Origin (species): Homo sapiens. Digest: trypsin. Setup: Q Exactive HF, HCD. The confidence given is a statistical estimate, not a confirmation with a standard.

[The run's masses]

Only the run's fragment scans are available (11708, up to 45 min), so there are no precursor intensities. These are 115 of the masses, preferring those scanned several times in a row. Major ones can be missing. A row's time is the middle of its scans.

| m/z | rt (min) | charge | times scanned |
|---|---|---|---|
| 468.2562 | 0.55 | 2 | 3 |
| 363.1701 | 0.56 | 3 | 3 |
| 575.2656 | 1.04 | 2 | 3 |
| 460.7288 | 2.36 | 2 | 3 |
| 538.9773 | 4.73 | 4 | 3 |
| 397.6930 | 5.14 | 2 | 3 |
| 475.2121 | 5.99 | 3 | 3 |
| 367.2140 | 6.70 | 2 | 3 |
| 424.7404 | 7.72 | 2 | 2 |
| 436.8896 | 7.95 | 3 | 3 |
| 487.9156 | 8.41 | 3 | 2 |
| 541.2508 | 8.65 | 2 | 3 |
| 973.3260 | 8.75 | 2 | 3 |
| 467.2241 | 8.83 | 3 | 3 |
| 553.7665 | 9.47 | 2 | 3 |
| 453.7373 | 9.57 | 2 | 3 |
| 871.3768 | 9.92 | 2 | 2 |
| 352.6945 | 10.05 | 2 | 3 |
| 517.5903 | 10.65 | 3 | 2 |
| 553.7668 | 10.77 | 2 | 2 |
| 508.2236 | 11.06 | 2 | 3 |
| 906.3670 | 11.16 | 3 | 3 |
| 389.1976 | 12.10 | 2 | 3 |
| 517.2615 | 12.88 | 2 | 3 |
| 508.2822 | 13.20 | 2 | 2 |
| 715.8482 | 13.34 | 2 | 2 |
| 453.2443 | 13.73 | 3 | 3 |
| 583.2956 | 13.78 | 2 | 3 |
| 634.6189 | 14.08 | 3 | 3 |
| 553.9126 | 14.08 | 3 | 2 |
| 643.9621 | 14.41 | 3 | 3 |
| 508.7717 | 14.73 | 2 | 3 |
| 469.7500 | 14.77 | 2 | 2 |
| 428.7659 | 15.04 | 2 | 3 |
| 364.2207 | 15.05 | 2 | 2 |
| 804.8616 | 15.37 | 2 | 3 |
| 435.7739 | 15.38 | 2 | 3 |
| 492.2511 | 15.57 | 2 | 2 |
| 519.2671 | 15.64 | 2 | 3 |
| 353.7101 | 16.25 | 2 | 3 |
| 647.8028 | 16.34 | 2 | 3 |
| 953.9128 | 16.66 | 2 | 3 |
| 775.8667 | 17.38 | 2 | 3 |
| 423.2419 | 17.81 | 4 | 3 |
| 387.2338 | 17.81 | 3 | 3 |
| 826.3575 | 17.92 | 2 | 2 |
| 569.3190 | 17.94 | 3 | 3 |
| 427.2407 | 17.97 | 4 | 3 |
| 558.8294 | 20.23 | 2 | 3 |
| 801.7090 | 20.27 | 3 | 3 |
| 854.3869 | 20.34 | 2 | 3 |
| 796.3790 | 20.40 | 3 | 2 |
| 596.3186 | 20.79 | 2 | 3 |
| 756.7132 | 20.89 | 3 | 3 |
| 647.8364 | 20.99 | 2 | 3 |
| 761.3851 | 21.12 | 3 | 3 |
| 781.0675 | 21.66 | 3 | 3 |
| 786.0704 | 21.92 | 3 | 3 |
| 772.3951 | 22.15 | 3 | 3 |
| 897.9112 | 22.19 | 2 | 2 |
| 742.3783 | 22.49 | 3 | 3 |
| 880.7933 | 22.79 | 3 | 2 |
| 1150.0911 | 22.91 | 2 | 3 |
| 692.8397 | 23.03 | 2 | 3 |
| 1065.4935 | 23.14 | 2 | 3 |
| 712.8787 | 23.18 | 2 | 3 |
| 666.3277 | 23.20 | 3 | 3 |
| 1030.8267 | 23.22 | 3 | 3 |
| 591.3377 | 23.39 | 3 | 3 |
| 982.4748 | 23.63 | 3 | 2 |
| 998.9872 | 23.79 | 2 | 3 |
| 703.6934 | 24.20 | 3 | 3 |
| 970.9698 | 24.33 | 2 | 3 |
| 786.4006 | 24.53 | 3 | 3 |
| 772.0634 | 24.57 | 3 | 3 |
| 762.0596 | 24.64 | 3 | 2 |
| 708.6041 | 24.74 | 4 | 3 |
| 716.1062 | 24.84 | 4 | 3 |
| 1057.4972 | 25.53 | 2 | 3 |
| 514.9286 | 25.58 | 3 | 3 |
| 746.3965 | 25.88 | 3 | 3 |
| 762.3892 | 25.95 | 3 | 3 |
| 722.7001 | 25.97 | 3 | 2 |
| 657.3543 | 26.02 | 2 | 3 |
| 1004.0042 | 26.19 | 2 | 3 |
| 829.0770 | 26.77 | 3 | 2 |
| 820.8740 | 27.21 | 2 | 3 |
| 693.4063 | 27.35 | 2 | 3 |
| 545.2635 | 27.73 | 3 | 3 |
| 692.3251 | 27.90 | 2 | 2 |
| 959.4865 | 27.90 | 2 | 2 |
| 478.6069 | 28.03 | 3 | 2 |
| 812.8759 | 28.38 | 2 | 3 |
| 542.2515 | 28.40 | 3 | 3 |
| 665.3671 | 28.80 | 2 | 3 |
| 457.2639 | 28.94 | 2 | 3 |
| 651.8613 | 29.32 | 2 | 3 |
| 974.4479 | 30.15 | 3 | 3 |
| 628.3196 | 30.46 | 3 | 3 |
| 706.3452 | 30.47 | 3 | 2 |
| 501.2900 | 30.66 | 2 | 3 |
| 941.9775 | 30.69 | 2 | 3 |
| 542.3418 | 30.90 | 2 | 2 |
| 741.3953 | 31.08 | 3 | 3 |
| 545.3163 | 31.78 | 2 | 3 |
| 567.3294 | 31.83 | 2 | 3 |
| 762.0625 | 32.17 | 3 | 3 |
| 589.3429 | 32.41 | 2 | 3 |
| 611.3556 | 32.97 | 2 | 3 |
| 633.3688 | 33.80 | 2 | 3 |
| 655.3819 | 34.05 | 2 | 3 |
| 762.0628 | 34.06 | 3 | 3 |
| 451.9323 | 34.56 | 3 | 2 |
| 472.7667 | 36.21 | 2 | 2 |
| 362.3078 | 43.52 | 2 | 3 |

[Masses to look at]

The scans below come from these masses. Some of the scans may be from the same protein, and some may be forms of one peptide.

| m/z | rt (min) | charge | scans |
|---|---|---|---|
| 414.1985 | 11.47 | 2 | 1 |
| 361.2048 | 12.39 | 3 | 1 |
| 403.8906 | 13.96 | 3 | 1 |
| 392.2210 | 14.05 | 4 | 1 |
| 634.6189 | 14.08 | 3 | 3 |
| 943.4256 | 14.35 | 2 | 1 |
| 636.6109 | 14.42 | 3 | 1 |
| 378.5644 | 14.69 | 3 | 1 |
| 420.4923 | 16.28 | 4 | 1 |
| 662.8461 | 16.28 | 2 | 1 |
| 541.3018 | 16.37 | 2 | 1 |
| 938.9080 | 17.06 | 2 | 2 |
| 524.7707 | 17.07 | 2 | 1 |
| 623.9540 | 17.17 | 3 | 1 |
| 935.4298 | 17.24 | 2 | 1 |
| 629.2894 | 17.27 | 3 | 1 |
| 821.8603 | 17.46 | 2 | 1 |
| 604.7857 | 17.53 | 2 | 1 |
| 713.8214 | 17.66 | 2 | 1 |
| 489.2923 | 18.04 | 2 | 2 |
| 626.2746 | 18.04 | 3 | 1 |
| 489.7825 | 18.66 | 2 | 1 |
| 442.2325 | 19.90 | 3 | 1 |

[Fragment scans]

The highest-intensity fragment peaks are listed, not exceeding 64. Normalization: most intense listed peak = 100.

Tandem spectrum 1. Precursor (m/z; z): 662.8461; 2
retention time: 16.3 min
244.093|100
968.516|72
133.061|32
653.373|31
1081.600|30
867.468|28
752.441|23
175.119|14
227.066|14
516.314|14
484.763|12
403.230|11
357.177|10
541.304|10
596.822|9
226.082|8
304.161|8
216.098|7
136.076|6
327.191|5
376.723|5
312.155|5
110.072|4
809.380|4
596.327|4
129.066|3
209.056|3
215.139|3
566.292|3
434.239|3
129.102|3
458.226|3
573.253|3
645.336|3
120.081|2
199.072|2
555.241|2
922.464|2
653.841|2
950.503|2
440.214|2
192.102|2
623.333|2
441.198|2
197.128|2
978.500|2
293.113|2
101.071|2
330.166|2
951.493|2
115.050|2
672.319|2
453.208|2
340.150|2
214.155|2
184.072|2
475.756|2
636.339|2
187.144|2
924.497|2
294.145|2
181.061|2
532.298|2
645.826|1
Ion assignments: 101.071 = immonium Q, 110.072 = immonium H, 175.119 = y1, 187.144 = internal IT-CO, 197.128 = internal IT-H2O, 215.139 = internal IT, 216.098 = a2, 226.082 = b2-H2O, 227.066 = b2-NH3, 244.093 = b2, 304.161 = y2, 312.155 = internal ITD-H2O, 327.191 = y5(2+), 330.166 = internal ITD, 340.150 = b3-NH3, 357.177 = b3, 376.723 = y6(2+), 403.230 = y3, 434.239 = y7(2+), 440.214 = b4-H2O, 441.198 = b4-NH3, 453.208 = internal TDVH, 458.226 = b4, 475.756 = y8-H2O(2+), 484.763 = y8(2+), 516.314 = y4, 532.298 = y9-H2O(2+), 541.304 = y9(2+), 555.241 = b5-H2O, 573.253 = b5, 596.327 = y10-H2O(2+), 596.822 = y10-NH3(2+), 653.373 = y5, 653.841 = precursor-H2O(2+), 672.319 = b6, 752.441 = y6, 809.380 = b7, 867.468 = y7, 922.464 = b8, 950.503 = y8-H2O, 951.493 = y8-NH3, 968.516 = y8, 1081.600 = y9
Sequences that fit: {"DQITDVHLVER": 0.99}
Protein: Ubl carboxyl-terminal hydrolase 18 (USP18, Q9UMW8)

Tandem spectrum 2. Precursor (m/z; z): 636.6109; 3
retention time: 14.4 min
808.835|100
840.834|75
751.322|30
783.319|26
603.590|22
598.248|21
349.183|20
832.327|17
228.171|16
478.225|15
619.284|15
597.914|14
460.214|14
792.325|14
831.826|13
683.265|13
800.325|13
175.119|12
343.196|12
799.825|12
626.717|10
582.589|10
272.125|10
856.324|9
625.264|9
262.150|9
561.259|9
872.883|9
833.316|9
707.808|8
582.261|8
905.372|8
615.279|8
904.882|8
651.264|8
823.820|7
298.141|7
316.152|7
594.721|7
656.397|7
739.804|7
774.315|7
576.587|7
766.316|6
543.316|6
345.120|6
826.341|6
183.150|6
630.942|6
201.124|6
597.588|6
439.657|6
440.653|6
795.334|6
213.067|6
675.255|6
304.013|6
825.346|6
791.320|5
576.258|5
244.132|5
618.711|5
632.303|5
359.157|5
Ion assignments: 175.119 = y1, 201.124 = internal SL, 228.171 = b2, 262.150 = y2, 298.141 = internal DSL-H2O, 316.152 = internal DSL, 343.196 = b3, 349.183 = y3, 460.214 = y4-H2O, 478.225 = y4, 543.316 = b5, 561.259 = y5-CH4SO, 594.721 = y10-CH4SO(2+), 603.590 = y15(3+), 615.279 = precursor-CH4SO(3+), 625.264 = y5, 626.717 = y10(2+), 630.942 = precursor-NH3(3+), 632.303 = y6-CH4SO, 651.264 = y11-CH4SO(2+), 656.397 = b6, 683.265 = y11(2+), 707.808 = y12-CH4SO(2+), 739.804 = y12(2+), 751.322 = y13-CH4SO(2+), 774.315 = y13-H2O(2+), 783.319 = y13(2+), 792.325 = y7-CH4SO, 808.835 = y14-CH4SO(2+), 831.826 = y14-H2O(2+), 832.327 = y14-NH3(2+), 840.834 = y14(2+), 856.324 = y7, 872.883 = y15-CH4SO(2+), 904.882 = y15(2+)
Sequences that fit: {"VKDSLIC[Carbamidomethyl]VDC[Carbamidomethyl]AM[Oxidation]ESSR + a sodium ion in place of a proton (+21.982 Da) (site open)": 0.90}
Protein: Ubl carboxyl-terminal hydrolase 18 (USP18, Q9UMW8)

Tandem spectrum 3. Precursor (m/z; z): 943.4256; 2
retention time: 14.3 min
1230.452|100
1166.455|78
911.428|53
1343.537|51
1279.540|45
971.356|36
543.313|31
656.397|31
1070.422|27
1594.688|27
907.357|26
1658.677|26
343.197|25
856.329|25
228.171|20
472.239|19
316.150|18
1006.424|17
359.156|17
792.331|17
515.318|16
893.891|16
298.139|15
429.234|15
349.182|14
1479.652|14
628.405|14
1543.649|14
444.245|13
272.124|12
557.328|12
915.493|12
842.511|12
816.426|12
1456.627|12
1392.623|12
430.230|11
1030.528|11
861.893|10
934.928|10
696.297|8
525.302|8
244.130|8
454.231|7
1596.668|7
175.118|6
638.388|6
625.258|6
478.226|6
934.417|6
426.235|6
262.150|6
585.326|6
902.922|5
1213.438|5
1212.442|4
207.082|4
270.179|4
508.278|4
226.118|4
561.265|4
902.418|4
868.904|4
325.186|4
Relative to scan 2, this peptide measures about 21.97 Da lighter. Shared peaks include scan 2's b5, b6, y1, y2, y3, y4, y5 and y7. Shifted by that mass, divided by the ion's charge: scan 2's y15(2+) to 893.891.
Ion assignments: 175.118 = y1, 228.171 = b2, 244.130 = internal KD, 262.150 = y2, 298.139 = internal DSL-H2O, 316.150 = internal DSL, 325.186 = b3-H2O, 343.197 = b3, 349.182 = y3, 429.234 = internal DSLI, 430.230 = b4, 444.245 = internal KDSL, 478.226 = y4, 515.318 = a5, 525.302 = b5-H2O, 543.313 = b5, 561.265 = y5-CH4SO, 625.258 = y5, 628.405 = a6, 638.388 = b6-H2O, 656.397 = b6, 696.297 = y6, 792.331 = y7-CH4SO, 816.426 = b7, 856.329 = y7, 861.893 = y15-CH4SO(2+), 893.891 = y15(2+), 907.357 = y8-CH4SO, 911.428 = precursor-CH4SO(2+), 915.493 = b8, 934.417 = precursor-H2O(2+), 971.356 = y8, 1006.424 = y9-CH4SO, 1030.528 = b9, 1070.422 = y9, 1166.455 = y10-CH4SO, 1212.442 = y10-H2O, 1213.438 = y10-NH3, 1230.452 = y10, 1279.540 = y11-CH4SO, 1343.537 = y11, 1392.623 = y12-CH4SO, 1456.627 = y12, 1479.652 = y13-CH4SO, 1543.649 = y13, 1594.688 = y14-CH4SO, 1658.677 = y14
Sequences that fit: {"VKDSLIC[Carbamidomethyl]VDC[Carbamidomethyl]AM[Oxidation]ESSR": 0.99}
Protein: Ubl carboxyl-terminal hydrolase 18 (USP18, Q9UMW8)

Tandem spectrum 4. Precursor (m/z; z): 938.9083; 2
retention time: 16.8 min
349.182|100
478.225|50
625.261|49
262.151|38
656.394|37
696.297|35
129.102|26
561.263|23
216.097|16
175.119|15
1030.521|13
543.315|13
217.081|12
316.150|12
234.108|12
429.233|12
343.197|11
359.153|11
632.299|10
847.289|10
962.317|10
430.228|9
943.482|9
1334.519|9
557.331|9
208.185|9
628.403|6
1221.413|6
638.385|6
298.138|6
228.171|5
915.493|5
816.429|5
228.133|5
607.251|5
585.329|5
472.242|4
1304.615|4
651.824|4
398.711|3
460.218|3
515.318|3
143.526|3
Relative to scan 3, the neutral mass is about 9.03 Da lighter. Recurring here: that scan's b8, b9, y1, y2, y3, y4, y5 and y6. Moved by the same mass: that scan's y7 to 847.289, y8 to 962.317, y10 to 1221.413.
Ion assignments: 175.119 = y1, 217.081 = internal ES, 228.171 = b2, 262.151 = y2, 298.138 = internal DSL-H2O, 316.150 = internal DSL, 343.197 = b3, 349.182 = y3, 429.233 = internal DSLI, 430.228 = b4, 460.218 = y4-H2O, 478.225 = y4, 515.318 = a5, 543.315 = b5, 561.263 = y5-CH4SO, 607.251 = y5-H2O, 625.261 = y5, 628.403 = a6, 632.299 = y6-CH4SO, 638.385 = b6-H2O, 656.394 = b6, 696.297 = y6, 816.429 = b7, 847.289 = y7, 915.493 = b8, 962.317 = y8, 1030.521 = b9, 1221.413 = y10
Sequences that fit: {"VKDSLIC[Carbamidomethyl]VDC[Trioxidation]AM[Oxidation]ESSR": 0.85, "KVDSLIC[Carbamidomethyl]VDC[Trioxidation]AM[Oxidation]ESSR": 0.05}
These differ by one swap of neighbours.
Protein: Ubl carboxyl-terminal hydrolase 18 (USP18, Q9UMW8)

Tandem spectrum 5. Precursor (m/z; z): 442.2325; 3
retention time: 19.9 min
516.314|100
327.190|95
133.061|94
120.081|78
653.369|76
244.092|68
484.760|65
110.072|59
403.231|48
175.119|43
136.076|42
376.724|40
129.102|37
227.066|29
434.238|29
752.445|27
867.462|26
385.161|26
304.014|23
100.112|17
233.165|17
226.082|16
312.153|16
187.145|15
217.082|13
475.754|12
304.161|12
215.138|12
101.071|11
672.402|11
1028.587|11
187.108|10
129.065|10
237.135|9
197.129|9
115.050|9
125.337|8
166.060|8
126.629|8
The same neutral mass as scan 1, at another charge, but 4 min later. The peaks in common include that scan's y4, y5, y5(2+), y6, y6(2+), y7, y7(2+) and y8(2+).
Ion assignments: 101.071 = immonium Q, 110.072 = immonium H, 175.119 = y1, 187.145 = internal IT-CO, 197.129 = internal IT-H2O, 215.138 = internal IT, 217.082 = internal TD, 226.082 = b2-H2O, 227.066 = b2-NH3, 237.135 = internal VH, 244.092 = b2, 304.161 = y2, 327.190 = y5(2+), 376.724 = y6(2+), 403.231 = y3, 434.238 = y7(2+), 475.754 = y8-H2O(2+), 484.760 = y8(2+), 516.314 = y4, 653.369 = y5, 752.445 = y6, 867.462 = y7
Sequences that fit: {"DQITDVHLVER": 0.99}
Protein: Ubl carboxyl-terminal hydrolase 18 (USP18, Q9UMW8)

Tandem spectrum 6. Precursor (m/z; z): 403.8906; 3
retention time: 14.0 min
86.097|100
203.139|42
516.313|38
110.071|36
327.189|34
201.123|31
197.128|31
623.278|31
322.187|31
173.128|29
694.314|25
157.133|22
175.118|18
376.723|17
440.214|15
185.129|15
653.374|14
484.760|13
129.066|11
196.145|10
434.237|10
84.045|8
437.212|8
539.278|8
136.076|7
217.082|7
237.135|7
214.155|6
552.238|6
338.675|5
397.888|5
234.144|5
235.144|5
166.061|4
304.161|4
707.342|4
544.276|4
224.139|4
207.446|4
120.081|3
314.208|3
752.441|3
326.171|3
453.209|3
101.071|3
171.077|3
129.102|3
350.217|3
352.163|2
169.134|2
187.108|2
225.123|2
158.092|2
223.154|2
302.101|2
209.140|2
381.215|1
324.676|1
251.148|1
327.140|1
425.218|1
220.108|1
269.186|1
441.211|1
Relative to scan 5, the neutral mass is about 115.03 Da lighter. Recurring here: scan 5's y2, y4, y5, y5(2+), y6, y6(2+), y7(2+) and y8(2+).
Ion assignments: 84.045 = immonium E-H2O, 86.097 = immonium L/I, 101.071 = a1, 110.071 = immonium H, 158.092 = y1-NH3, 175.118 = y1, 209.140 = internal VH-CO, 214.155 = a2, 217.082 = internal TD, 223.154 = internal HL-CO, 224.139 = b2-H2O, 225.123 = b2-NH3, 237.135 = internal VH, 251.148 = internal HL, 304.161 = y2, 326.171 = b3-NH3, 327.189 = y5(2+), 338.675 = b6-H2O(2+), 350.217 = internal VHL, 352.163 = internal DVH, 376.723 = y6(2+), 397.888 = precursor-H2O(3+), 434.237 = y7(2+), 440.214 = b4-H2O, 453.209 = internal TDVH, 484.760 = y8(2+), 516.313 = y4, 539.278 = b5-H2O, 653.374 = y5, 752.441 = y6
Sequences that fit: {"QITDVHLVER": 0.99}
Protein: Ubl carboxyl-terminal hydrolase 18 (USP18, Q9UMW8)

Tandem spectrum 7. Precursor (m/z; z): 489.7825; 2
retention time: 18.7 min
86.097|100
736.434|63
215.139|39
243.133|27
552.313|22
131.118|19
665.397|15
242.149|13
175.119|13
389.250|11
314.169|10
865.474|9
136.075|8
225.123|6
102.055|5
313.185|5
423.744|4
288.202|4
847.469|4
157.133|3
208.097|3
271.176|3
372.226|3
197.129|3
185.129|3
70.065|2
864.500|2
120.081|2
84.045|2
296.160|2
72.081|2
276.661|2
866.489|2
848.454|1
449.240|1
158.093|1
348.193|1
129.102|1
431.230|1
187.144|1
Ion assignments: 86.097 = immonium L/I, 136.075 = immonium Y, 157.133 = internal AL-CO, 158.093 = y1-NH3, 175.119 = y1, 185.129 = internal AL, 215.139 = a2, 225.123 = b2-H2O, 243.133 = b2, 271.176 = y2-NH3, 276.661 = y4(2+), 288.202 = y2, 296.160 = b3-H2O, 314.169 = b3, 348.193 = internal ALY, 372.226 = y3-NH3, 389.250 = y3, 449.240 = internal ALYT, 552.313 = y4, 665.397 = y5, 736.434 = y6, 847.469 = y7-H2O, 848.454 = y7-NH3, 865.474 = y7
Sequences that fit: {"LQ[Deamidated]ALYTIR": 0.99}
Protein: Ubl carboxyl-terminal hydrolase 18 (USP18, Q9UMW8)

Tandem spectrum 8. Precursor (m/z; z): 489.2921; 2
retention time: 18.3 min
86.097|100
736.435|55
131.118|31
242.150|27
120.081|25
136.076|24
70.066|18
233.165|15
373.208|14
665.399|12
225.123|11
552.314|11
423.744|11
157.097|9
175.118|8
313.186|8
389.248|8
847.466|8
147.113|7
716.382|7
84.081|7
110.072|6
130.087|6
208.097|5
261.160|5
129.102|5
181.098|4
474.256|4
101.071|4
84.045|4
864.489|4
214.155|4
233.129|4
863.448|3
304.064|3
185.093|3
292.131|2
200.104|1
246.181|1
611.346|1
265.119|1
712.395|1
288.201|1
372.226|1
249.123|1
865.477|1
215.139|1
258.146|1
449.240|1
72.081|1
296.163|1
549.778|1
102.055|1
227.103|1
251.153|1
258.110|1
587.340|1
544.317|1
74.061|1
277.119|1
Against scan 7, this peptide measures about 0.98 Da lighter. Recurring here: that scan's y1, y2, y3, y4, y5 and y6. Shifted by that mass: that scan's b2 to 242.150, b3 to 313.186, y7 to 864.489.
Ion assignments: 74.061 = immonium T, 84.045 = immonium Q-NH3, 86.097 = immonium L/I, 101.071 = immonium Q, 136.076 = immonium Y, 175.118 = y1, 200.104 = internal QA, 214.155 = a2, 215.139 = internal TI, 225.123 = b2-NH3, 242.150 = b2, 265.119 = internal YT, 288.201 = y2, 296.163 = b3-NH3, 313.186 = b3, 372.226 = y3-NH3, 389.248 = y3, 423.744 = y7-H2O(2+), 449.240 = internal ALYT, 552.314 = y4, 665.399 = y5, 736.435 = y6, 847.466 = y7-NH3, 864.489 = y7
Sequences that fit: {"LQALYTIR": 0.99}
Protein: Ubl carboxyl-terminal hydrolase 18 (USP18, Q9UMW8)

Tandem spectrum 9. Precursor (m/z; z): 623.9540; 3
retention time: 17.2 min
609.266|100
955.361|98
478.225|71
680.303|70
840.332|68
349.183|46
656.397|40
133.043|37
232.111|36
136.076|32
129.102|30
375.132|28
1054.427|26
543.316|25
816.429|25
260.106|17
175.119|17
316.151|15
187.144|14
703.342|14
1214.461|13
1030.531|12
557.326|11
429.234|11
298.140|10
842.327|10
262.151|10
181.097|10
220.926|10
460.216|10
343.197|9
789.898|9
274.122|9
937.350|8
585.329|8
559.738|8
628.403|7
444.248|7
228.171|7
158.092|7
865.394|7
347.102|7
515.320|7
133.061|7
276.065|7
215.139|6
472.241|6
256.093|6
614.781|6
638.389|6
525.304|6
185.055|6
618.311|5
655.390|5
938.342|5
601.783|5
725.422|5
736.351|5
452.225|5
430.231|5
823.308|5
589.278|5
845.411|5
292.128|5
Relative to scan 3, this peptide measures about 16.00 Da lighter. Shared peaks include scan 3's b5, b6, b7, b9, y1, y2, y3 and y4. Moved by the same mass: scan 3's y5 to 609.266, y6 to 680.303, y7 to 840.332, y8 to 955.361, y9 to 1054.427.
Ion assignments: 133.043 = immonium C(cam), 158.092 = y1-NH3, 175.119 = y1, 228.171 = b2, 232.111 = internal C[Carbamidomethyl]V-CO, 260.106 = internal C[Carbamidomethyl]V, 262.151 = y2, 274.122 = internal IC[Carbamidomethyl], 276.065 = internal DC[Carbamidomethyl], 298.140 = internal DSL-H2O, 316.151 = internal DSL, 343.197 = b3, 347.102 = internal DC[Carbamidomethyl]A, 349.183 = y3, 375.132 = internal C[Carbamidomethyl]VD, 429.234 = internal DSLI, 430.231 = b4, 444.248 = internal KDSL, 460.216 = y4-H2O, 478.225 = y4, 515.320 = a5, 525.304 = b5-H2O, 543.316 = b5, 609.266 = y5, 628.403 = a6, 638.389 = b6-H2O, 656.397 = b6, 680.303 = y6, 816.429 = b7, 823.308 = y7-NH3, 840.332 = y7, 937.350 = y8-H2O, 938.342 = y8-NH3, 955.361 = y8, 1030.531 = b9, 1054.427 = y9, 1214.461 = y10
Sequences that fit: {"VKDSLIC[Carbamidomethyl]VDC[Carbamidomethyl]AMESSR": 0.98}
Protein: Ubl carboxyl-terminal hydrolase 18 (USP18, Q9UMW8)

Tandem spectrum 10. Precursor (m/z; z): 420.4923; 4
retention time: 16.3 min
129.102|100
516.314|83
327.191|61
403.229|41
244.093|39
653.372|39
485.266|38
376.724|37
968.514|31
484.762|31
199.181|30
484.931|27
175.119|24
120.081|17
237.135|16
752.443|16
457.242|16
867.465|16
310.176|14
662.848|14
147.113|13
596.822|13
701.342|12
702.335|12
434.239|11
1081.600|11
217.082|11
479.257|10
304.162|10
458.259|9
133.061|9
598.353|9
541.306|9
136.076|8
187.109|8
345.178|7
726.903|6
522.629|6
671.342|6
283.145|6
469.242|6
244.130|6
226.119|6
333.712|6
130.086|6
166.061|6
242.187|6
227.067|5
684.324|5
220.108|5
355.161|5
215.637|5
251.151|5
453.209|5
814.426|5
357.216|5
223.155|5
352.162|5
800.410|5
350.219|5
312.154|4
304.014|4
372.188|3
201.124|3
Against scan 1, this peptide measures about 354.26 Da heavier. Shared peaks include that scan's y6, y6(2+), y7, y7(2+), y8, y8(2+), y9 and y9(2+). Moved by the same mass: that scan's b2 to 598.353 (b5 here).
Ion assignments: 175.119 = y1, 199.181 = a2, 217.082 = internal TD, 223.155 = internal HL-CO, 237.135 = internal VH, 242.187 = internal IK, 244.093 = internal DQ, 244.130 = internal KD, 251.151 = internal HL, 304.162 = y2, 327.191 = y5(2+), 350.219 = internal VHL, 352.162 = internal DVH, 357.216 = internal IKD, 372.188 = internal KDQ, 376.724 = y6(2+), 403.229 = y3, 434.239 = y7(2+), 453.209 = internal TDVH, 484.762 = y8(2+), 484.931 = y12(3+), 485.266 = y12(3+) 13C, 516.314 = y4, 522.629 = y13(3+), 541.306 = y9(2+), 596.822 = y10-NH3(2+), 598.353 = b5, 653.372 = y5, 662.848 = y11(2+), 726.903 = y12(2+), 752.443 = y6, 867.465 = y7, 968.514 = y8, 1081.600 = y9
Sequences that fit: {"LIKDQITDVHLVER": 0.99}
Protein: Ubl carboxyl-terminal hydrolase 18 (USP18, Q9UMW8)

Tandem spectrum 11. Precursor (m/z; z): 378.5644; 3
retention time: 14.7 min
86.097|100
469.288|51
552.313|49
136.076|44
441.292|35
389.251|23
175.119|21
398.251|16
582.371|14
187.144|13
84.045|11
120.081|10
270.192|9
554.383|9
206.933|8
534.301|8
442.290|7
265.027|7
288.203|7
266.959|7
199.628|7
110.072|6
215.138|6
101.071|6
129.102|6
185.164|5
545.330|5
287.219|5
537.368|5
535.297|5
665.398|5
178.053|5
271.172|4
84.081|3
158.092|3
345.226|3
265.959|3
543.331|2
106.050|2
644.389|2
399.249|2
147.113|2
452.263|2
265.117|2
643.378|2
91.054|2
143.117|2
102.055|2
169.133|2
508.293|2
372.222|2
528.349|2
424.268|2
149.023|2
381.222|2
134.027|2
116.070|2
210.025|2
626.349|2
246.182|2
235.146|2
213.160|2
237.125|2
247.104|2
Against scan 8, this peptide measures about 156.10 Da heavier. The peaks in common include that scan's y1, y2, y3, y4 and y5. Shifted by that mass: that scan's b2 to 398.251 (b3 here), b3 to 469.288 (b4 here).
Ion assignments: 84.045 = immonium Q-NH3, 86.097 = immonium L/I, 101.071 = immonium Q, 136.076 = immonium Y, 158.092 = y1-NH3, 175.119 = y1, 187.144 = internal TI-CO, 199.628 = b3(2+), 215.138 = internal TI, 235.146 = b4(2+), 237.125 = internal YT-CO, 265.117 = internal YT, 270.192 = b2, 288.203 = y2, 372.222 = y3-NH3, 381.222 = b3-NH3, 389.251 = y3, 398.251 = b3, 441.292 = a4, 452.263 = b4-NH3, 469.288 = b4, 534.301 = y4-H2O, 552.313 = y4, 582.371 = b5, 665.398 = y5
Sequences that fit: {"RLQALYTIR": 0.99}
Protein: Ubl carboxyl-terminal hydrolase 18 (USP18, Q9UMW8)

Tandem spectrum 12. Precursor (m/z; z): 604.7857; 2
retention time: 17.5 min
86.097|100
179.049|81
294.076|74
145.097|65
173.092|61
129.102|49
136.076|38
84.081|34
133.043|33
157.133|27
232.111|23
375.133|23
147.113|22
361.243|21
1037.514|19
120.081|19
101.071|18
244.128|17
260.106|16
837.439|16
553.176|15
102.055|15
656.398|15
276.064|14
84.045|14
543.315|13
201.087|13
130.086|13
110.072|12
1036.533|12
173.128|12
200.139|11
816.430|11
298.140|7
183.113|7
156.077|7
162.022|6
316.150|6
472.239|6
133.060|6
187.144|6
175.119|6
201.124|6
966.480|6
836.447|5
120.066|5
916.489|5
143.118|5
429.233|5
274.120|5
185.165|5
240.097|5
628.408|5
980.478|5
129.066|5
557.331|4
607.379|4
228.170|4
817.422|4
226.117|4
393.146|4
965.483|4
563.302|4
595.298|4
Relative to scan 9, the neutral mass is about 661.28 Da lighter. Shared peaks include that scan's b2, b5, b6 and b7. Shifted by that mass: scan 9's y7 to 179.049 (y1 here), y8 to 294.076 (y2 here), y9 to 393.146 (y3 here), y10 to 553.176 (y4 here).
Ion assignments: 84.081 = immonium K-NH3, 86.097 = immonium L/I, 133.043 = immonium C(cam), 179.049 = y1, 228.170 = b2, 276.064 = y2-H2O, 294.076 = y2, 298.140 = internal DSL-H2O, 316.150 = internal DSL, 375.133 = y3-H2O, 393.146 = y3, 429.233 = internal DSLI, 543.315 = b5, 553.176 = y4, 628.408 = a6, 656.398 = b6, 816.430 = b7
Sequences that fit: {"VKDSLIC[Carbamidomethyl]VDC[Carbamidomethyl]": 0.99}
Protein: Ubl carboxyl-terminal hydrolase 18 (USP18, Q9UMW8)

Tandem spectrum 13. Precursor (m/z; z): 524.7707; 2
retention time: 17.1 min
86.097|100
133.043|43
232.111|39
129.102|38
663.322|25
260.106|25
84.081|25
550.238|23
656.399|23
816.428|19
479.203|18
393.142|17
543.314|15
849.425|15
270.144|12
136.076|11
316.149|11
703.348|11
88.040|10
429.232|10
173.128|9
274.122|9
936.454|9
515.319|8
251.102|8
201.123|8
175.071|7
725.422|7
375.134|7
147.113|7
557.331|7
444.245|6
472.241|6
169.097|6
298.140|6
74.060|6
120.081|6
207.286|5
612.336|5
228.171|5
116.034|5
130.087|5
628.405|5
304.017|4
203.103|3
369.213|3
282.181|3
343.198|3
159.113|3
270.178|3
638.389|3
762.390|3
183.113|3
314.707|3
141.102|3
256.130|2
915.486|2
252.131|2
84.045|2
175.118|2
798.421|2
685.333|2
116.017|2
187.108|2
Relative to scan 12, this peptide measures about 160.03 Da lighter. The peaks in common include scan 12's b2, b5, b6 and b7. Moved by the same mass: that scan's y4 to 393.142 (y3 here).
Ion assignments: 84.081 = immonium K-NH3, 86.097 = immonium L/I, 88.040 = immonium D, 116.034 = y1-H2O, 133.043 = immonium C(cam), 228.171 = b2, 298.140 = internal DSL-H2O, 316.149 = internal DSL, 343.198 = b3, 375.134 = y3-H2O, 393.142 = y3, 429.232 = internal DSLI, 444.245 = internal KDSL, 515.319 = a5, 543.314 = b5, 628.405 = a6, 638.389 = b6-H2O, 656.399 = b6, 798.421 = b7-H2O, 816.428 = b7
Sequences that fit: {"VKDSLIC[Carbamidomethyl]VD": 0.98}
Protein: Ubl carboxyl-terminal hydrolase 18 (USP18, Q9UMW8)

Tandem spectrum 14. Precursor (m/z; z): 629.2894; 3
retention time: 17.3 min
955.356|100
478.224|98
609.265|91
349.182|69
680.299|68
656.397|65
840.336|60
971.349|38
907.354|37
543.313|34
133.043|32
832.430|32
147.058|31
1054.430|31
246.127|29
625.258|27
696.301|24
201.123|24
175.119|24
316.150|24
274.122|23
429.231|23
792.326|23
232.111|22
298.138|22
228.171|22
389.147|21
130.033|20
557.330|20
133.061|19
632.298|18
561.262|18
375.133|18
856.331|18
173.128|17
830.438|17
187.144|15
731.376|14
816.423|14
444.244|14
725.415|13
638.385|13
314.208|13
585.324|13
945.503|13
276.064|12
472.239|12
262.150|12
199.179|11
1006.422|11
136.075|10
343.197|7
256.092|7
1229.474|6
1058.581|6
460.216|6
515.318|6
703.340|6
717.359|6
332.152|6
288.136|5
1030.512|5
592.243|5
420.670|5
The same neutral mass as scan 3, in a different charge state, but 3 min later. The peaks in common include that scan's y1, y2, y3, y4, y5, y6, y7 and y8.
Ion assignments: 133.043 = immonium C(cam), 175.119 = y1, 228.171 = b2, 262.150 = y2, 298.138 = internal DSL-H2O, 314.208 = internal SLI, 316.150 = internal DSL, 332.152 = y3-NH3, 343.197 = b3, 349.182 = y3, 375.133 = internal C[Carbamidomethyl]VD, 429.231 = internal DSLI, 444.244 = internal KDSL, 460.216 = y4-H2O, 478.224 = y4, 515.318 = a5, 543.313 = b5, 561.262 = y5-CH4SO, 625.258 = y5, 632.298 = y6-CH4SO, 638.385 = b6-H2O, 656.397 = b6, 696.301 = y6, 792.326 = y7-CH4SO, 816.423 = b7, 856.331 = y7, 907.354 = y8-CH4SO, 971.349 = y8, 1006.422 = y9-CH4SO, 1030.512 = b9
Sequences that fit: {"VKDSLIC[Carbamidomethyl]VDC[Carbamidomethyl]AM[Oxidation]ESSR": 0.99}
Protein: Ubl carboxyl-terminal hydrolase 18 (USP18, Q9UMW8)

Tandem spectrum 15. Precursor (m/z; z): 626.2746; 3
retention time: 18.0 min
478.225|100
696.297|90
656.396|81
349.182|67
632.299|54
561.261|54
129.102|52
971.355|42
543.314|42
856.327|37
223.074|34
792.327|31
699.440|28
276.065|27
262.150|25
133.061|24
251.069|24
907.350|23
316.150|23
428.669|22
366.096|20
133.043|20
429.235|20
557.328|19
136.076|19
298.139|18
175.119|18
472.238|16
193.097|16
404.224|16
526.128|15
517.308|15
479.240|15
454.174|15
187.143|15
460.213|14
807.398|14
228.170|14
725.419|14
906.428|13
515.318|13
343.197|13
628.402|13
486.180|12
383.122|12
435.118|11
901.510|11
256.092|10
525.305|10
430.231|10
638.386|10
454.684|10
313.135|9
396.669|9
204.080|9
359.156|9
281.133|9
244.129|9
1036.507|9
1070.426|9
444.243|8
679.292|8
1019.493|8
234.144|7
The same neutral mass as scan 4, in a different charge state. A modification may sit on another residue here, which would move the fragments between the two sites. The peaks in common include that scan's b4, b5, b6, y1, y2, y3, y4 and y6.
Ion assignments: 133.043 = immonium C(cam), 175.119 = y1, 223.074 = internal C[Trioxidation]V-CO, 228.170 = b2, 244.129 = internal KD, 251.069 = internal C[Trioxidation]V, 262.150 = y2, 276.065 = internal DC[Carbamidomethyl], 281.133 = y5-CH4SO(2+), 298.139 = internal DSL-H2O, 313.135 = y5(2+), 316.150 = internal DSL, 343.197 = b3, 349.182 = y3, 366.096 = internal C[Trioxidation]VD, 396.669 = y7-CH4SO(2+), 428.669 = y7(2+), 429.235 = internal DSLI, 430.231 = b4, 444.243 = internal KDSL, 460.213 = y4-H2O, 478.225 = y4, 486.180 = y8(2+), 515.318 = a5, 525.305 = b5-H2O, 526.128 = internal C[Trioxidation]VDC[Carbamidomethyl], 543.314 = b5, 561.261 = y5-CH4SO, 628.402 = a6, 632.299 = y6-CH4SO, 638.386 = b6-H2O, 656.396 = b6, 696.297 = y6, 792.327 = y7-CH4SO, 807.398 = b7, 856.327 = y7, 971.355 = y8, 1070.426 = y9
Sequences that fit: {"VKDSLIC[Trioxidation]VDC[Carbamidomethyl]AM[Oxidation]ESSR": 0.90}
Protein: Ubl carboxyl-terminal hydrolase 18 (USP18, Q9UMW8)

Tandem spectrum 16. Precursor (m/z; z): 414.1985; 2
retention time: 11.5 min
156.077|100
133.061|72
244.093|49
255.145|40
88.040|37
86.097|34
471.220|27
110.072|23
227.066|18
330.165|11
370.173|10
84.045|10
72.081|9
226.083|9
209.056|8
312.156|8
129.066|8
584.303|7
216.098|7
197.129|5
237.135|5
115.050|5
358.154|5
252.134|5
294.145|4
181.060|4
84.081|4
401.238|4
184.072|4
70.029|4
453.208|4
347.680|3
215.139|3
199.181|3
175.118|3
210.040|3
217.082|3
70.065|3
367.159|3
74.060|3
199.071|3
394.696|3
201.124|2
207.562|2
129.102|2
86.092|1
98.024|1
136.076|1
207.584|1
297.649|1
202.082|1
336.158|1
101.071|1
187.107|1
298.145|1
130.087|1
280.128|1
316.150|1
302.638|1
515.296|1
Relative to scan 5, this peptide measures about 497.29 Da lighter. The peaks in common include that scan's b2. Moved by the same mass: that scan's y5 to 156.077 (y1 here), y6 to 255.145 (y2 here), y7 to 370.173 (y3 here).
Ion assignments: 72.081 = immonium V, 74.060 = immonium T, 84.045 = immonium Q-NH3, 86.097 = immonium L/I, 88.040 = a1, 101.071 = immonium Q, 110.072 = immonium H, 156.077 = y1, 197.129 = internal IT-H2O, 199.071 = internal TD-H2O, 215.139 = internal IT, 216.098 = a2, 217.082 = internal TD, 226.083 = b2-H2O, 227.066 = b2-NH3, 237.135 = y2-H2O, 244.093 = b2, 255.145 = y2, 312.156 = internal ITD-H2O, 316.150 = internal TDV, 330.165 = internal ITD, 347.680 = y6-H2O(2+), 370.173 = y3, 453.208 = y4-H2O, 471.220 = y4, 584.303 = y5
Sequences that fit: {"DQITDVH": 0.98}
Protein: Ubl carboxyl-terminal hydrolase 18 (USP18, Q9UMW8)

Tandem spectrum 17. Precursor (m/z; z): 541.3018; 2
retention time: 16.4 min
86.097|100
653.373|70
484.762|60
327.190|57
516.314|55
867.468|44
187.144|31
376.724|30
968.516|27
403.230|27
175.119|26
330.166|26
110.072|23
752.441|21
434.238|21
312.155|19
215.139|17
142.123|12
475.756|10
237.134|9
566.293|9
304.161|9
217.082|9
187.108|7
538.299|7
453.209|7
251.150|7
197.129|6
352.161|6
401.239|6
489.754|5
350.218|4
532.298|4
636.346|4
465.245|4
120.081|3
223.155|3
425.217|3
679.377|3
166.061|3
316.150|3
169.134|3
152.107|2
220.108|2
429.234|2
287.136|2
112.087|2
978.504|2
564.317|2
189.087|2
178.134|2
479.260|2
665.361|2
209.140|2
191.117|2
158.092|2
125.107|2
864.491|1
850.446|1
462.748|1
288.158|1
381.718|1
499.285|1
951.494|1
Against scan 6, the neutral mass is about 128.06 Da lighter. Shared peaks include scan 6's y2, y4, y5, y5(2+), y6, y6(2+), y7(2+) and y8(2+).
Ion assignments: 86.097 = immonium L/I, 110.072 = immonium H, 112.087 = immonium R-NH3, 158.092 = y1-NH3, 175.119 = y1, 187.144 = a2, 189.087 = internal TD-CO, 197.129 = b2-H2O, 209.140 = internal VH-CO, 215.139 = b2, 217.082 = internal TD, 223.155 = internal HL-CO, 237.134 = internal VH, 251.150 = internal HL, 287.136 = y2-NH3, 304.161 = y2, 312.155 = b3-H2O, 316.150 = internal TDV, 327.190 = y5(2+), 330.166 = b3, 350.218 = internal VHL, 352.161 = internal DVH, 376.724 = y6(2+), 401.239 = a4, 403.230 = y3, 429.234 = b4, 434.238 = y7(2+), 453.209 = internal TDVH, 465.245 = internal DVHL, 475.756 = y8-H2O(2+), 479.260 = internal HLVE, 484.762 = y8(2+), 499.285 = y4-NH3, 516.314 = y4, 532.298 = precursor-H2O(2+), 538.299 = a5, 566.293 = b5, 636.346 = y5-NH3, 653.373 = y5, 679.377 = b6, 752.441 = y6, 850.446 = y7-NH3, 867.468 = y7, 951.494 = y8-NH3, 968.516 = y8
Sequences that fit: {"ITDVHLVER": 0.99}
Protein: Ubl carboxyl-terminal hydrolase 18 (USP18, Q9UMW8)

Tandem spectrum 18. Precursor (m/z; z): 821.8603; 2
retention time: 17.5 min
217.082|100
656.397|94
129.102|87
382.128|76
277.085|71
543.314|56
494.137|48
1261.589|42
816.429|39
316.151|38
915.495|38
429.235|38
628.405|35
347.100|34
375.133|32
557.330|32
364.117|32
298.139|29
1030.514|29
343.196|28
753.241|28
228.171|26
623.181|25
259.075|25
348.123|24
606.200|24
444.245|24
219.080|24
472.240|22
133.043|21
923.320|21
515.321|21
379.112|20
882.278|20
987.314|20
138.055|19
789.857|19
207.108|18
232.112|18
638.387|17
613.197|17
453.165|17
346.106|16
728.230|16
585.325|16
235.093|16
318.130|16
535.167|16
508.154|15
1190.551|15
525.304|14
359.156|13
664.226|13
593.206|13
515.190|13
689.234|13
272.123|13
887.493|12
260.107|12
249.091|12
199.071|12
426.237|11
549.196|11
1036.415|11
Against scan 3, this peptide measures about 243.13 Da lighter. Recurring here: that scan's b2, b3, b5, b6, b7, b8 and b9. Shifted by that mass: that scan's y4 to 235.093 (y2 here), y5 to 382.128 (y3 here), y6 to 453.165 (y4 here), y7 to 613.197 (y5 here), y8 to 728.230 (y6 here).
Ion assignments: 133.043 = immonium C(cam), 217.082 = y2-H2O, 228.171 = b2, 235.093 = y2, 298.139 = internal DSL-H2O, 316.151 = internal DSL, 318.130 = y3-CH4SO, 343.196 = b3, 347.100 = internal DC[Carbamidomethyl]A, 348.123 = internal AM[Oxidation]E, 364.117 = y3-H2O, 375.133 = internal C[Carbamidomethyl]VD, 379.112 = internal C[Carbamidomethyl]AM[Oxidation], 382.128 = y3, 429.235 = internal DSLI, 444.245 = internal KDSL, 453.165 = y4, 494.137 = internal DC[Carbamidomethyl]AM[Oxidation], 508.154 = internal C[Carbamidomethyl]AM[Oxidation]E, 515.321 = a5, 525.304 = b5-H2O, 535.167 = internal C[Carbamidomethyl]VDC[Carbamidomethyl], 543.314 = b5, 549.196 = y5-CH4SO, 613.197 = y5, 628.405 = a6, 638.387 = b6-H2O, 656.397 = b6, 664.226 = y6-CH4SO, 728.230 = y6, 789.857 = precursor-CH4SO(2+), 816.429 = b7, 915.495 = b8, 923.320 = y8-CH4SO, 987.314 = y8, 1030.514 = b9, 1190.551 = b10, 1261.589 = b11
Sequences that fit: {"VKDSLIC[Carbamidomethyl]VDC[Carbamidomethyl]AM[Oxidation]ES": 0.99}
Protein: Ubl carboxyl-terminal hydrolase 18 (USP18, Q9UMW8)

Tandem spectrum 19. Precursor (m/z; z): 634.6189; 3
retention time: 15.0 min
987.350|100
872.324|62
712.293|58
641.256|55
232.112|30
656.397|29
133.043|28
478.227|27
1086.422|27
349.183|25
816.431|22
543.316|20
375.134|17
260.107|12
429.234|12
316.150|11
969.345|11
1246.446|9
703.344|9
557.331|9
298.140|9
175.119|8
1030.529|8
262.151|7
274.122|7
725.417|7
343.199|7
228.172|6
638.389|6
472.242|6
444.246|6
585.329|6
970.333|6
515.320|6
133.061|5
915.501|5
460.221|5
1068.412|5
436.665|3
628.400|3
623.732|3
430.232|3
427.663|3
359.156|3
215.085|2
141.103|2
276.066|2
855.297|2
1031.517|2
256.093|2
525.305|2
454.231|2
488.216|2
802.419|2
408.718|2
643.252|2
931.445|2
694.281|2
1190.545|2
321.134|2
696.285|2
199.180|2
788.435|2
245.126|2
Compared with scan 9, this peptide measures about 31.99 Da heavier. Recurring here: that scan's b5, b6, b7, b9, y1, y2, y3 and y4. Shifted by that mass: that scan's y5 to 641.256, y6 to 712.293, y7 to 872.324, y8 to 987.350, y9 to 1086.422.
Ion assignments: 133.043 = immonium C(cam), 175.119 = y1, 228.172 = b2, 232.112 = internal C[Carbamidomethyl]V-CO, 245.126 = y2-NH3, 260.107 = internal C[Carbamidomethyl]V, 262.151 = y2, 274.122 = internal IC[Carbamidomethyl], 276.066 = internal DC[Carbamidomethyl], 298.140 = internal DSL-H2O, 316.150 = internal DSL, 321.134 = y5(2+), 343.199 = b3, 349.183 = y3, 375.134 = internal C[Carbamidomethyl]VD, 408.718 = b7(2+), 427.663 = y7-H2O(2+), 429.234 = internal DSLI, 430.232 = b4, 436.665 = y7(2+), 444.246 = internal KDSL, 460.221 = y4-H2O, 478.227 = y4, 488.216 = internal IC[Carbamidomethyl]VD, 515.320 = a5, 525.305 = b5-H2O, 543.316 = b5, 623.732 = y10(2+), 628.400 = a6, 638.389 = b6-H2O, 641.256 = y5, 656.397 = b6, 694.281 = y6-H2O, 712.293 = y6, 788.435 = a7, 816.431 = b7, 855.297 = y7-NH3, 872.324 = y7, 915.501 = b8, 969.345 = y8-H2O, 970.333 = y8-NH3, 987.350 = y8, 1030.529 = b9, 1068.412 = y9-H2O, 1086.422 = y9, 1190.545 = b10, 1246.446 = y10
Sequences that fit: {"VKDSLIC[Carbamidomethyl]VDC[Carbamidomethyl]AM[Dioxidation]ESSR": 0.90}
Protein: Ubl carboxyl-terminal hydrolase 18 (USP18, Q9UMW8)

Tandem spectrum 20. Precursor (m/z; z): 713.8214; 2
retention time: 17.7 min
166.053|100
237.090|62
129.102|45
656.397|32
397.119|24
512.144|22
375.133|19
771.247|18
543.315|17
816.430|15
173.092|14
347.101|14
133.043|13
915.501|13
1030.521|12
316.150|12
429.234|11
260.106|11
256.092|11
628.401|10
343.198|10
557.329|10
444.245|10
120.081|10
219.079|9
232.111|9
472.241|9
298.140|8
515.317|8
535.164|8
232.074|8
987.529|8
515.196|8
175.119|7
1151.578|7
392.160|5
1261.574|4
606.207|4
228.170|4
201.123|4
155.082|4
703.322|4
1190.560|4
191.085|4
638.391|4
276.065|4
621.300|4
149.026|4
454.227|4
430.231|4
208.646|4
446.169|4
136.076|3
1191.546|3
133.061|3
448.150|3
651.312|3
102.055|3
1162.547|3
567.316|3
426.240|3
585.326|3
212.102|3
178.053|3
Compared with scan 18, this peptide measures about 216.08 Da lighter. Shared peaks include that scan's b3, b5, b6, b7, b8, b9, b10 and b11. Moved by the same mass: scan 18's y3 to 166.053 (y1 here), y4 to 237.090 (y2 here), y5 to 397.119 (y3 here), y6 to 512.144 (y4 here), y8 to 771.247 (y6 here).
Ion assignments: 102.055 = y1-CH4SO, 133.043 = immonium C(cam), 166.053 = y1, 173.092 = y2-CH4SO, 201.123 = internal SL, 219.079 = y2-H2O, 228.170 = b2, 232.074 = internal C[Carbamidomethyl]A, 232.111 = internal C[Carbamidomethyl]V-CO, 237.090 = y2, 260.106 = internal C[Carbamidomethyl]V, 276.065 = internal DC[Carbamidomethyl], 298.140 = internal DSL-H2O, 316.150 = internal DSL, 343.198 = b3, 347.101 = internal DC[Carbamidomethyl]A, 375.133 = internal C[Carbamidomethyl]VD, 397.119 = y3, 429.234 = internal DSLI, 430.231 = b4, 444.245 = internal KDSL, 446.169 = internal VDC[Carbamidomethyl]A, 448.150 = y4-CH4SO, 512.144 = y4, 515.317 = a5, 535.164 = internal C[Carbamidomethyl]VDC[Carbamidomethyl], 543.315 = b5, 628.401 = a6, 638.391 = b6-H2O, 656.397 = b6, 771.247 = y6, 816.430 = b7, 915.501 = b8, 1030.521 = b9, 1190.560 = b10, 1261.574 = b11
Sequences that fit: {"VKDSLIC[Carbamidomethyl]VDC[Carbamidomethyl]AM[Oxidation]": 0.99}
Protein: Ubl carboxyl-terminal hydrolase 18 (USP18, Q9UMW8)

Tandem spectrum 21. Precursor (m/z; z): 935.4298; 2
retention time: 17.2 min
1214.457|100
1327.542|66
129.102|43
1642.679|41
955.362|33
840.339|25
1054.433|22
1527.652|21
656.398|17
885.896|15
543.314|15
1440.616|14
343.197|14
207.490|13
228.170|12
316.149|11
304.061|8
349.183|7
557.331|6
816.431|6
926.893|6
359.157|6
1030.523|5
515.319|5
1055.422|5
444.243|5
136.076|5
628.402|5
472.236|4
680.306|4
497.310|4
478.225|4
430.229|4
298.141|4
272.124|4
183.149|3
Same neutral mass as scan 9, in a different charge state and at about the same time. Shared peaks include that scan's b9, y3, y4, y6, y7, y8, y9 and y10.
Ion assignments: 228.170 = b2, 298.141 = internal DSL-H2O, 316.149 = internal DSL, 343.197 = b3, 349.183 = y3, 430.229 = b4, 444.243 = internal KDSL, 478.225 = y4, 515.319 = a5, 543.314 = b5, 628.402 = a6, 656.398 = b6, 680.306 = y6, 816.431 = b7, 840.339 = y7, 885.896 = y15(2+), 955.362 = y8, 1030.523 = b9, 1054.433 = y9, 1214.457 = y10, 1327.542 = y11, 1440.616 = y12, 1527.652 = y13, 1642.679 = y14
Sequences that fit: {"VKDSLIC[Carbamidomethyl]VDC[Carbamidomethyl]AMESSR": 0.99}
Protein: Ubl carboxyl-terminal hydrolase 18 (USP18, Q9UMW8)

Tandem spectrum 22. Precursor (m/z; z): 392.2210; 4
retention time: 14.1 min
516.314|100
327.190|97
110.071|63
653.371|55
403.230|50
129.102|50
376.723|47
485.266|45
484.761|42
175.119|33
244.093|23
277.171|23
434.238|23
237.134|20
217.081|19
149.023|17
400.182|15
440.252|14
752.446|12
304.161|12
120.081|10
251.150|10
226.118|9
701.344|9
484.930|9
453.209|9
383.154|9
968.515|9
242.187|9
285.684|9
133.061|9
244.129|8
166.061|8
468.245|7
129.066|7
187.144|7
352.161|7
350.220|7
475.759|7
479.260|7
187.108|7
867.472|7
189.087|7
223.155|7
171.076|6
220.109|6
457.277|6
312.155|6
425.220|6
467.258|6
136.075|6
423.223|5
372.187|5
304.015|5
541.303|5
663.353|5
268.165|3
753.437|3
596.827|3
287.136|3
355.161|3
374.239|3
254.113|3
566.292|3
Against scan 10, the neutral mass is about 113.09 Da lighter. Shared peaks include scan 10's y6, y6(2+), y7, y7(2+), y8, y8(2+), y9(2+) and y12(3+).
Ion assignments: 110.071 = immonium H, 175.119 = y1, 189.087 = internal TD-CO, 217.081 = internal TD, 223.155 = internal HL-CO, 237.134 = internal VH, 242.187 = b2, 244.093 = internal DQ, 244.129 = internal KD, 251.150 = internal HL, 287.136 = y2-NH3, 304.161 = y2, 327.190 = y5(2+), 350.220 = internal VHL, 352.161 = internal DVH, 372.187 = internal KDQ, 376.723 = y6(2+), 403.230 = y3, 434.238 = y7(2+), 453.209 = internal TDVH, 467.258 = b4-H2O, 468.245 = b4-NH3, 475.759 = y8-H2O(2+), 479.260 = internal HLVE, 484.761 = y8(2+), 484.930 = y12(3+), 485.266 = y8(2+) 13C, 516.314 = y4, 541.303 = y9(2+), 653.371 = y5, 752.446 = y6, 867.472 = y7, 968.515 = y8
Sequences that fit: {"IKDQITDVHLVER": 0.99}
Protein: Ubl carboxyl-terminal hydrolase 18 (USP18, Q9UMW8)

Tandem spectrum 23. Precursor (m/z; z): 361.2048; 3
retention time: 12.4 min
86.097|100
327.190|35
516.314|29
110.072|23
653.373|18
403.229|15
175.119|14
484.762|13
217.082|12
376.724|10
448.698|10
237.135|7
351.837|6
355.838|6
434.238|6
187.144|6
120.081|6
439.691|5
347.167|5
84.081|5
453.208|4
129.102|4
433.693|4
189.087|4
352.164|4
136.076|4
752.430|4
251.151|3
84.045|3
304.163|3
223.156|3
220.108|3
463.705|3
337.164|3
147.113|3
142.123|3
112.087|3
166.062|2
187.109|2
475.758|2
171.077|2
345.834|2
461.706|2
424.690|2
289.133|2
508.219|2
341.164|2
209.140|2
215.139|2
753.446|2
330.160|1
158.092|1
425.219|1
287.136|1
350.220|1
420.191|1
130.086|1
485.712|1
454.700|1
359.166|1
The same neutral mass as scan 17, in a different charge state, but 4 min earlier. Recurring here: scan 17's y2, y3, y4, y5, y5(2+), y6(2+), y7(2+) and y8(2+).
Ion assignments: 84.045 = immonium E-H2O, 86.097 = immonium L/I, 110.072 = immonium H, 112.087 = immonium R-NH3, 158.092 = y1-NH3, 175.119 = y1, 187.144 = a2, 189.087 = internal TD-CO, 209.140 = internal VH-CO, 215.139 = b2, 217.082 = internal TD, 223.156 = internal HL-CO, 237.135 = internal VH, 251.151 = internal HL, 287.136 = y2-NH3, 304.163 = y2, 327.190 = y5(2+), 350.220 = internal VHL, 352.164 = internal DVH, 376.724 = y6(2+), 403.229 = y3, 434.238 = y7(2+), 453.208 = internal TDVH, 475.758 = y8-H2O(2+), 484.762 = y8(2+), 516.314 = y4, 653.373 = y5
Sequences that fit: {"ITDVHLVER": 0.99}
Protein: Ubl carboxyl-terminal hydrolase 18 (USP18, Q9UMW8)

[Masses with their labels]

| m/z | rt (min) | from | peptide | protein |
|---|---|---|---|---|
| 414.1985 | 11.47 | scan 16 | DQITDVH | USP18 |
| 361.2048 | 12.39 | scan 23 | ITDVHLVER | USP18 |
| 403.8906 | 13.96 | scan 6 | QITDVHLVER | USP18 |
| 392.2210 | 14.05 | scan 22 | IKDQITDVHLVER | USP18 |
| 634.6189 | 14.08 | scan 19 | VKDSLIC[Carbamidomethyl]VDC[Carbamidomethyl]AM[Dioxidation]ESSR | USP18 |
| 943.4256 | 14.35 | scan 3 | VKDSLIC[Carbamidomethyl]VDC[Carbamidomethyl]AM[Oxidation]ESSR | USP18 |
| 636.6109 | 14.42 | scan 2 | VKDSLIC[Carbamidomethyl]VDC[Carbamidomethyl]AM[Oxidation]ESSR, carrying a sodium ion in place of a proton (+21.982 Da) at an undetermined site | USP18 |
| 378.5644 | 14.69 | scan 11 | RLQALYTIR | USP18 |
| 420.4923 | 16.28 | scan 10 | LIKDQITDVHLVER | USP18 |
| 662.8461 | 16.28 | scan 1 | DQITDVHLVER | USP18 |
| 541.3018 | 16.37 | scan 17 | ITDVHLVER | USP18 |
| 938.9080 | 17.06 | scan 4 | VKDSLIC[Carbamidomethyl]VDC[Trioxidation]AM[Oxidation]ESSR | USP18 |
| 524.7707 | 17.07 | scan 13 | VKDSLIC[Carbamidomethyl]VD | USP18 |
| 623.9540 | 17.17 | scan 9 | VKDSLIC[Carbamidomethyl]VDC[Carbamidomethyl]AMESSR | USP18 |
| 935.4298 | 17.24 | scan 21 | VKDSLIC[Carbamidomethyl]VDC[Carbamidomethyl]AMESSR | USP18 |
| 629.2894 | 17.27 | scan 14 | VKDSLIC[Carbamidomethyl]VDC[Carbamidomethyl]AM[Oxidation]ESSR | USP18 |
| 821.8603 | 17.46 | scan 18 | VKDSLIC[Carbamidomethyl]VDC[Carbamidomethyl]AM[Oxidation]ES | USP18 |
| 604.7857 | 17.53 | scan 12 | VKDSLIC[Carbamidomethyl]VDC[Carbamidomethyl] | USP18 |
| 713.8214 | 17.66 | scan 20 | VKDSLIC[Carbamidomethyl]VDC[Carbamidomethyl]AM[Oxidation] | USP18 |
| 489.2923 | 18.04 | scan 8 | LQALYTIR | USP18 |
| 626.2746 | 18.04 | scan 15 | VKDSLIC[Trioxidation]VDC[Carbamidomethyl]AM[Oxidation]ESSR | USP18 |
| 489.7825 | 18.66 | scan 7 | LQ[Deamidated]ALYTIR | USP18 |
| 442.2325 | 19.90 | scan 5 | DQITDVHLVER | USP18 |

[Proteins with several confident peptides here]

- Scans 1, 2, 3, 4, 5, 6, 7, 8, 9, 10, 11, 12, 13, 14, 15, 16, 17, 18, 19, 20, 21, 22 and 23: 13 peptides of Ubl carboxyl-terminal hydrolase 18 (USP18, Q9UMW8). These scans cover residues 150-187 of its 372 residues.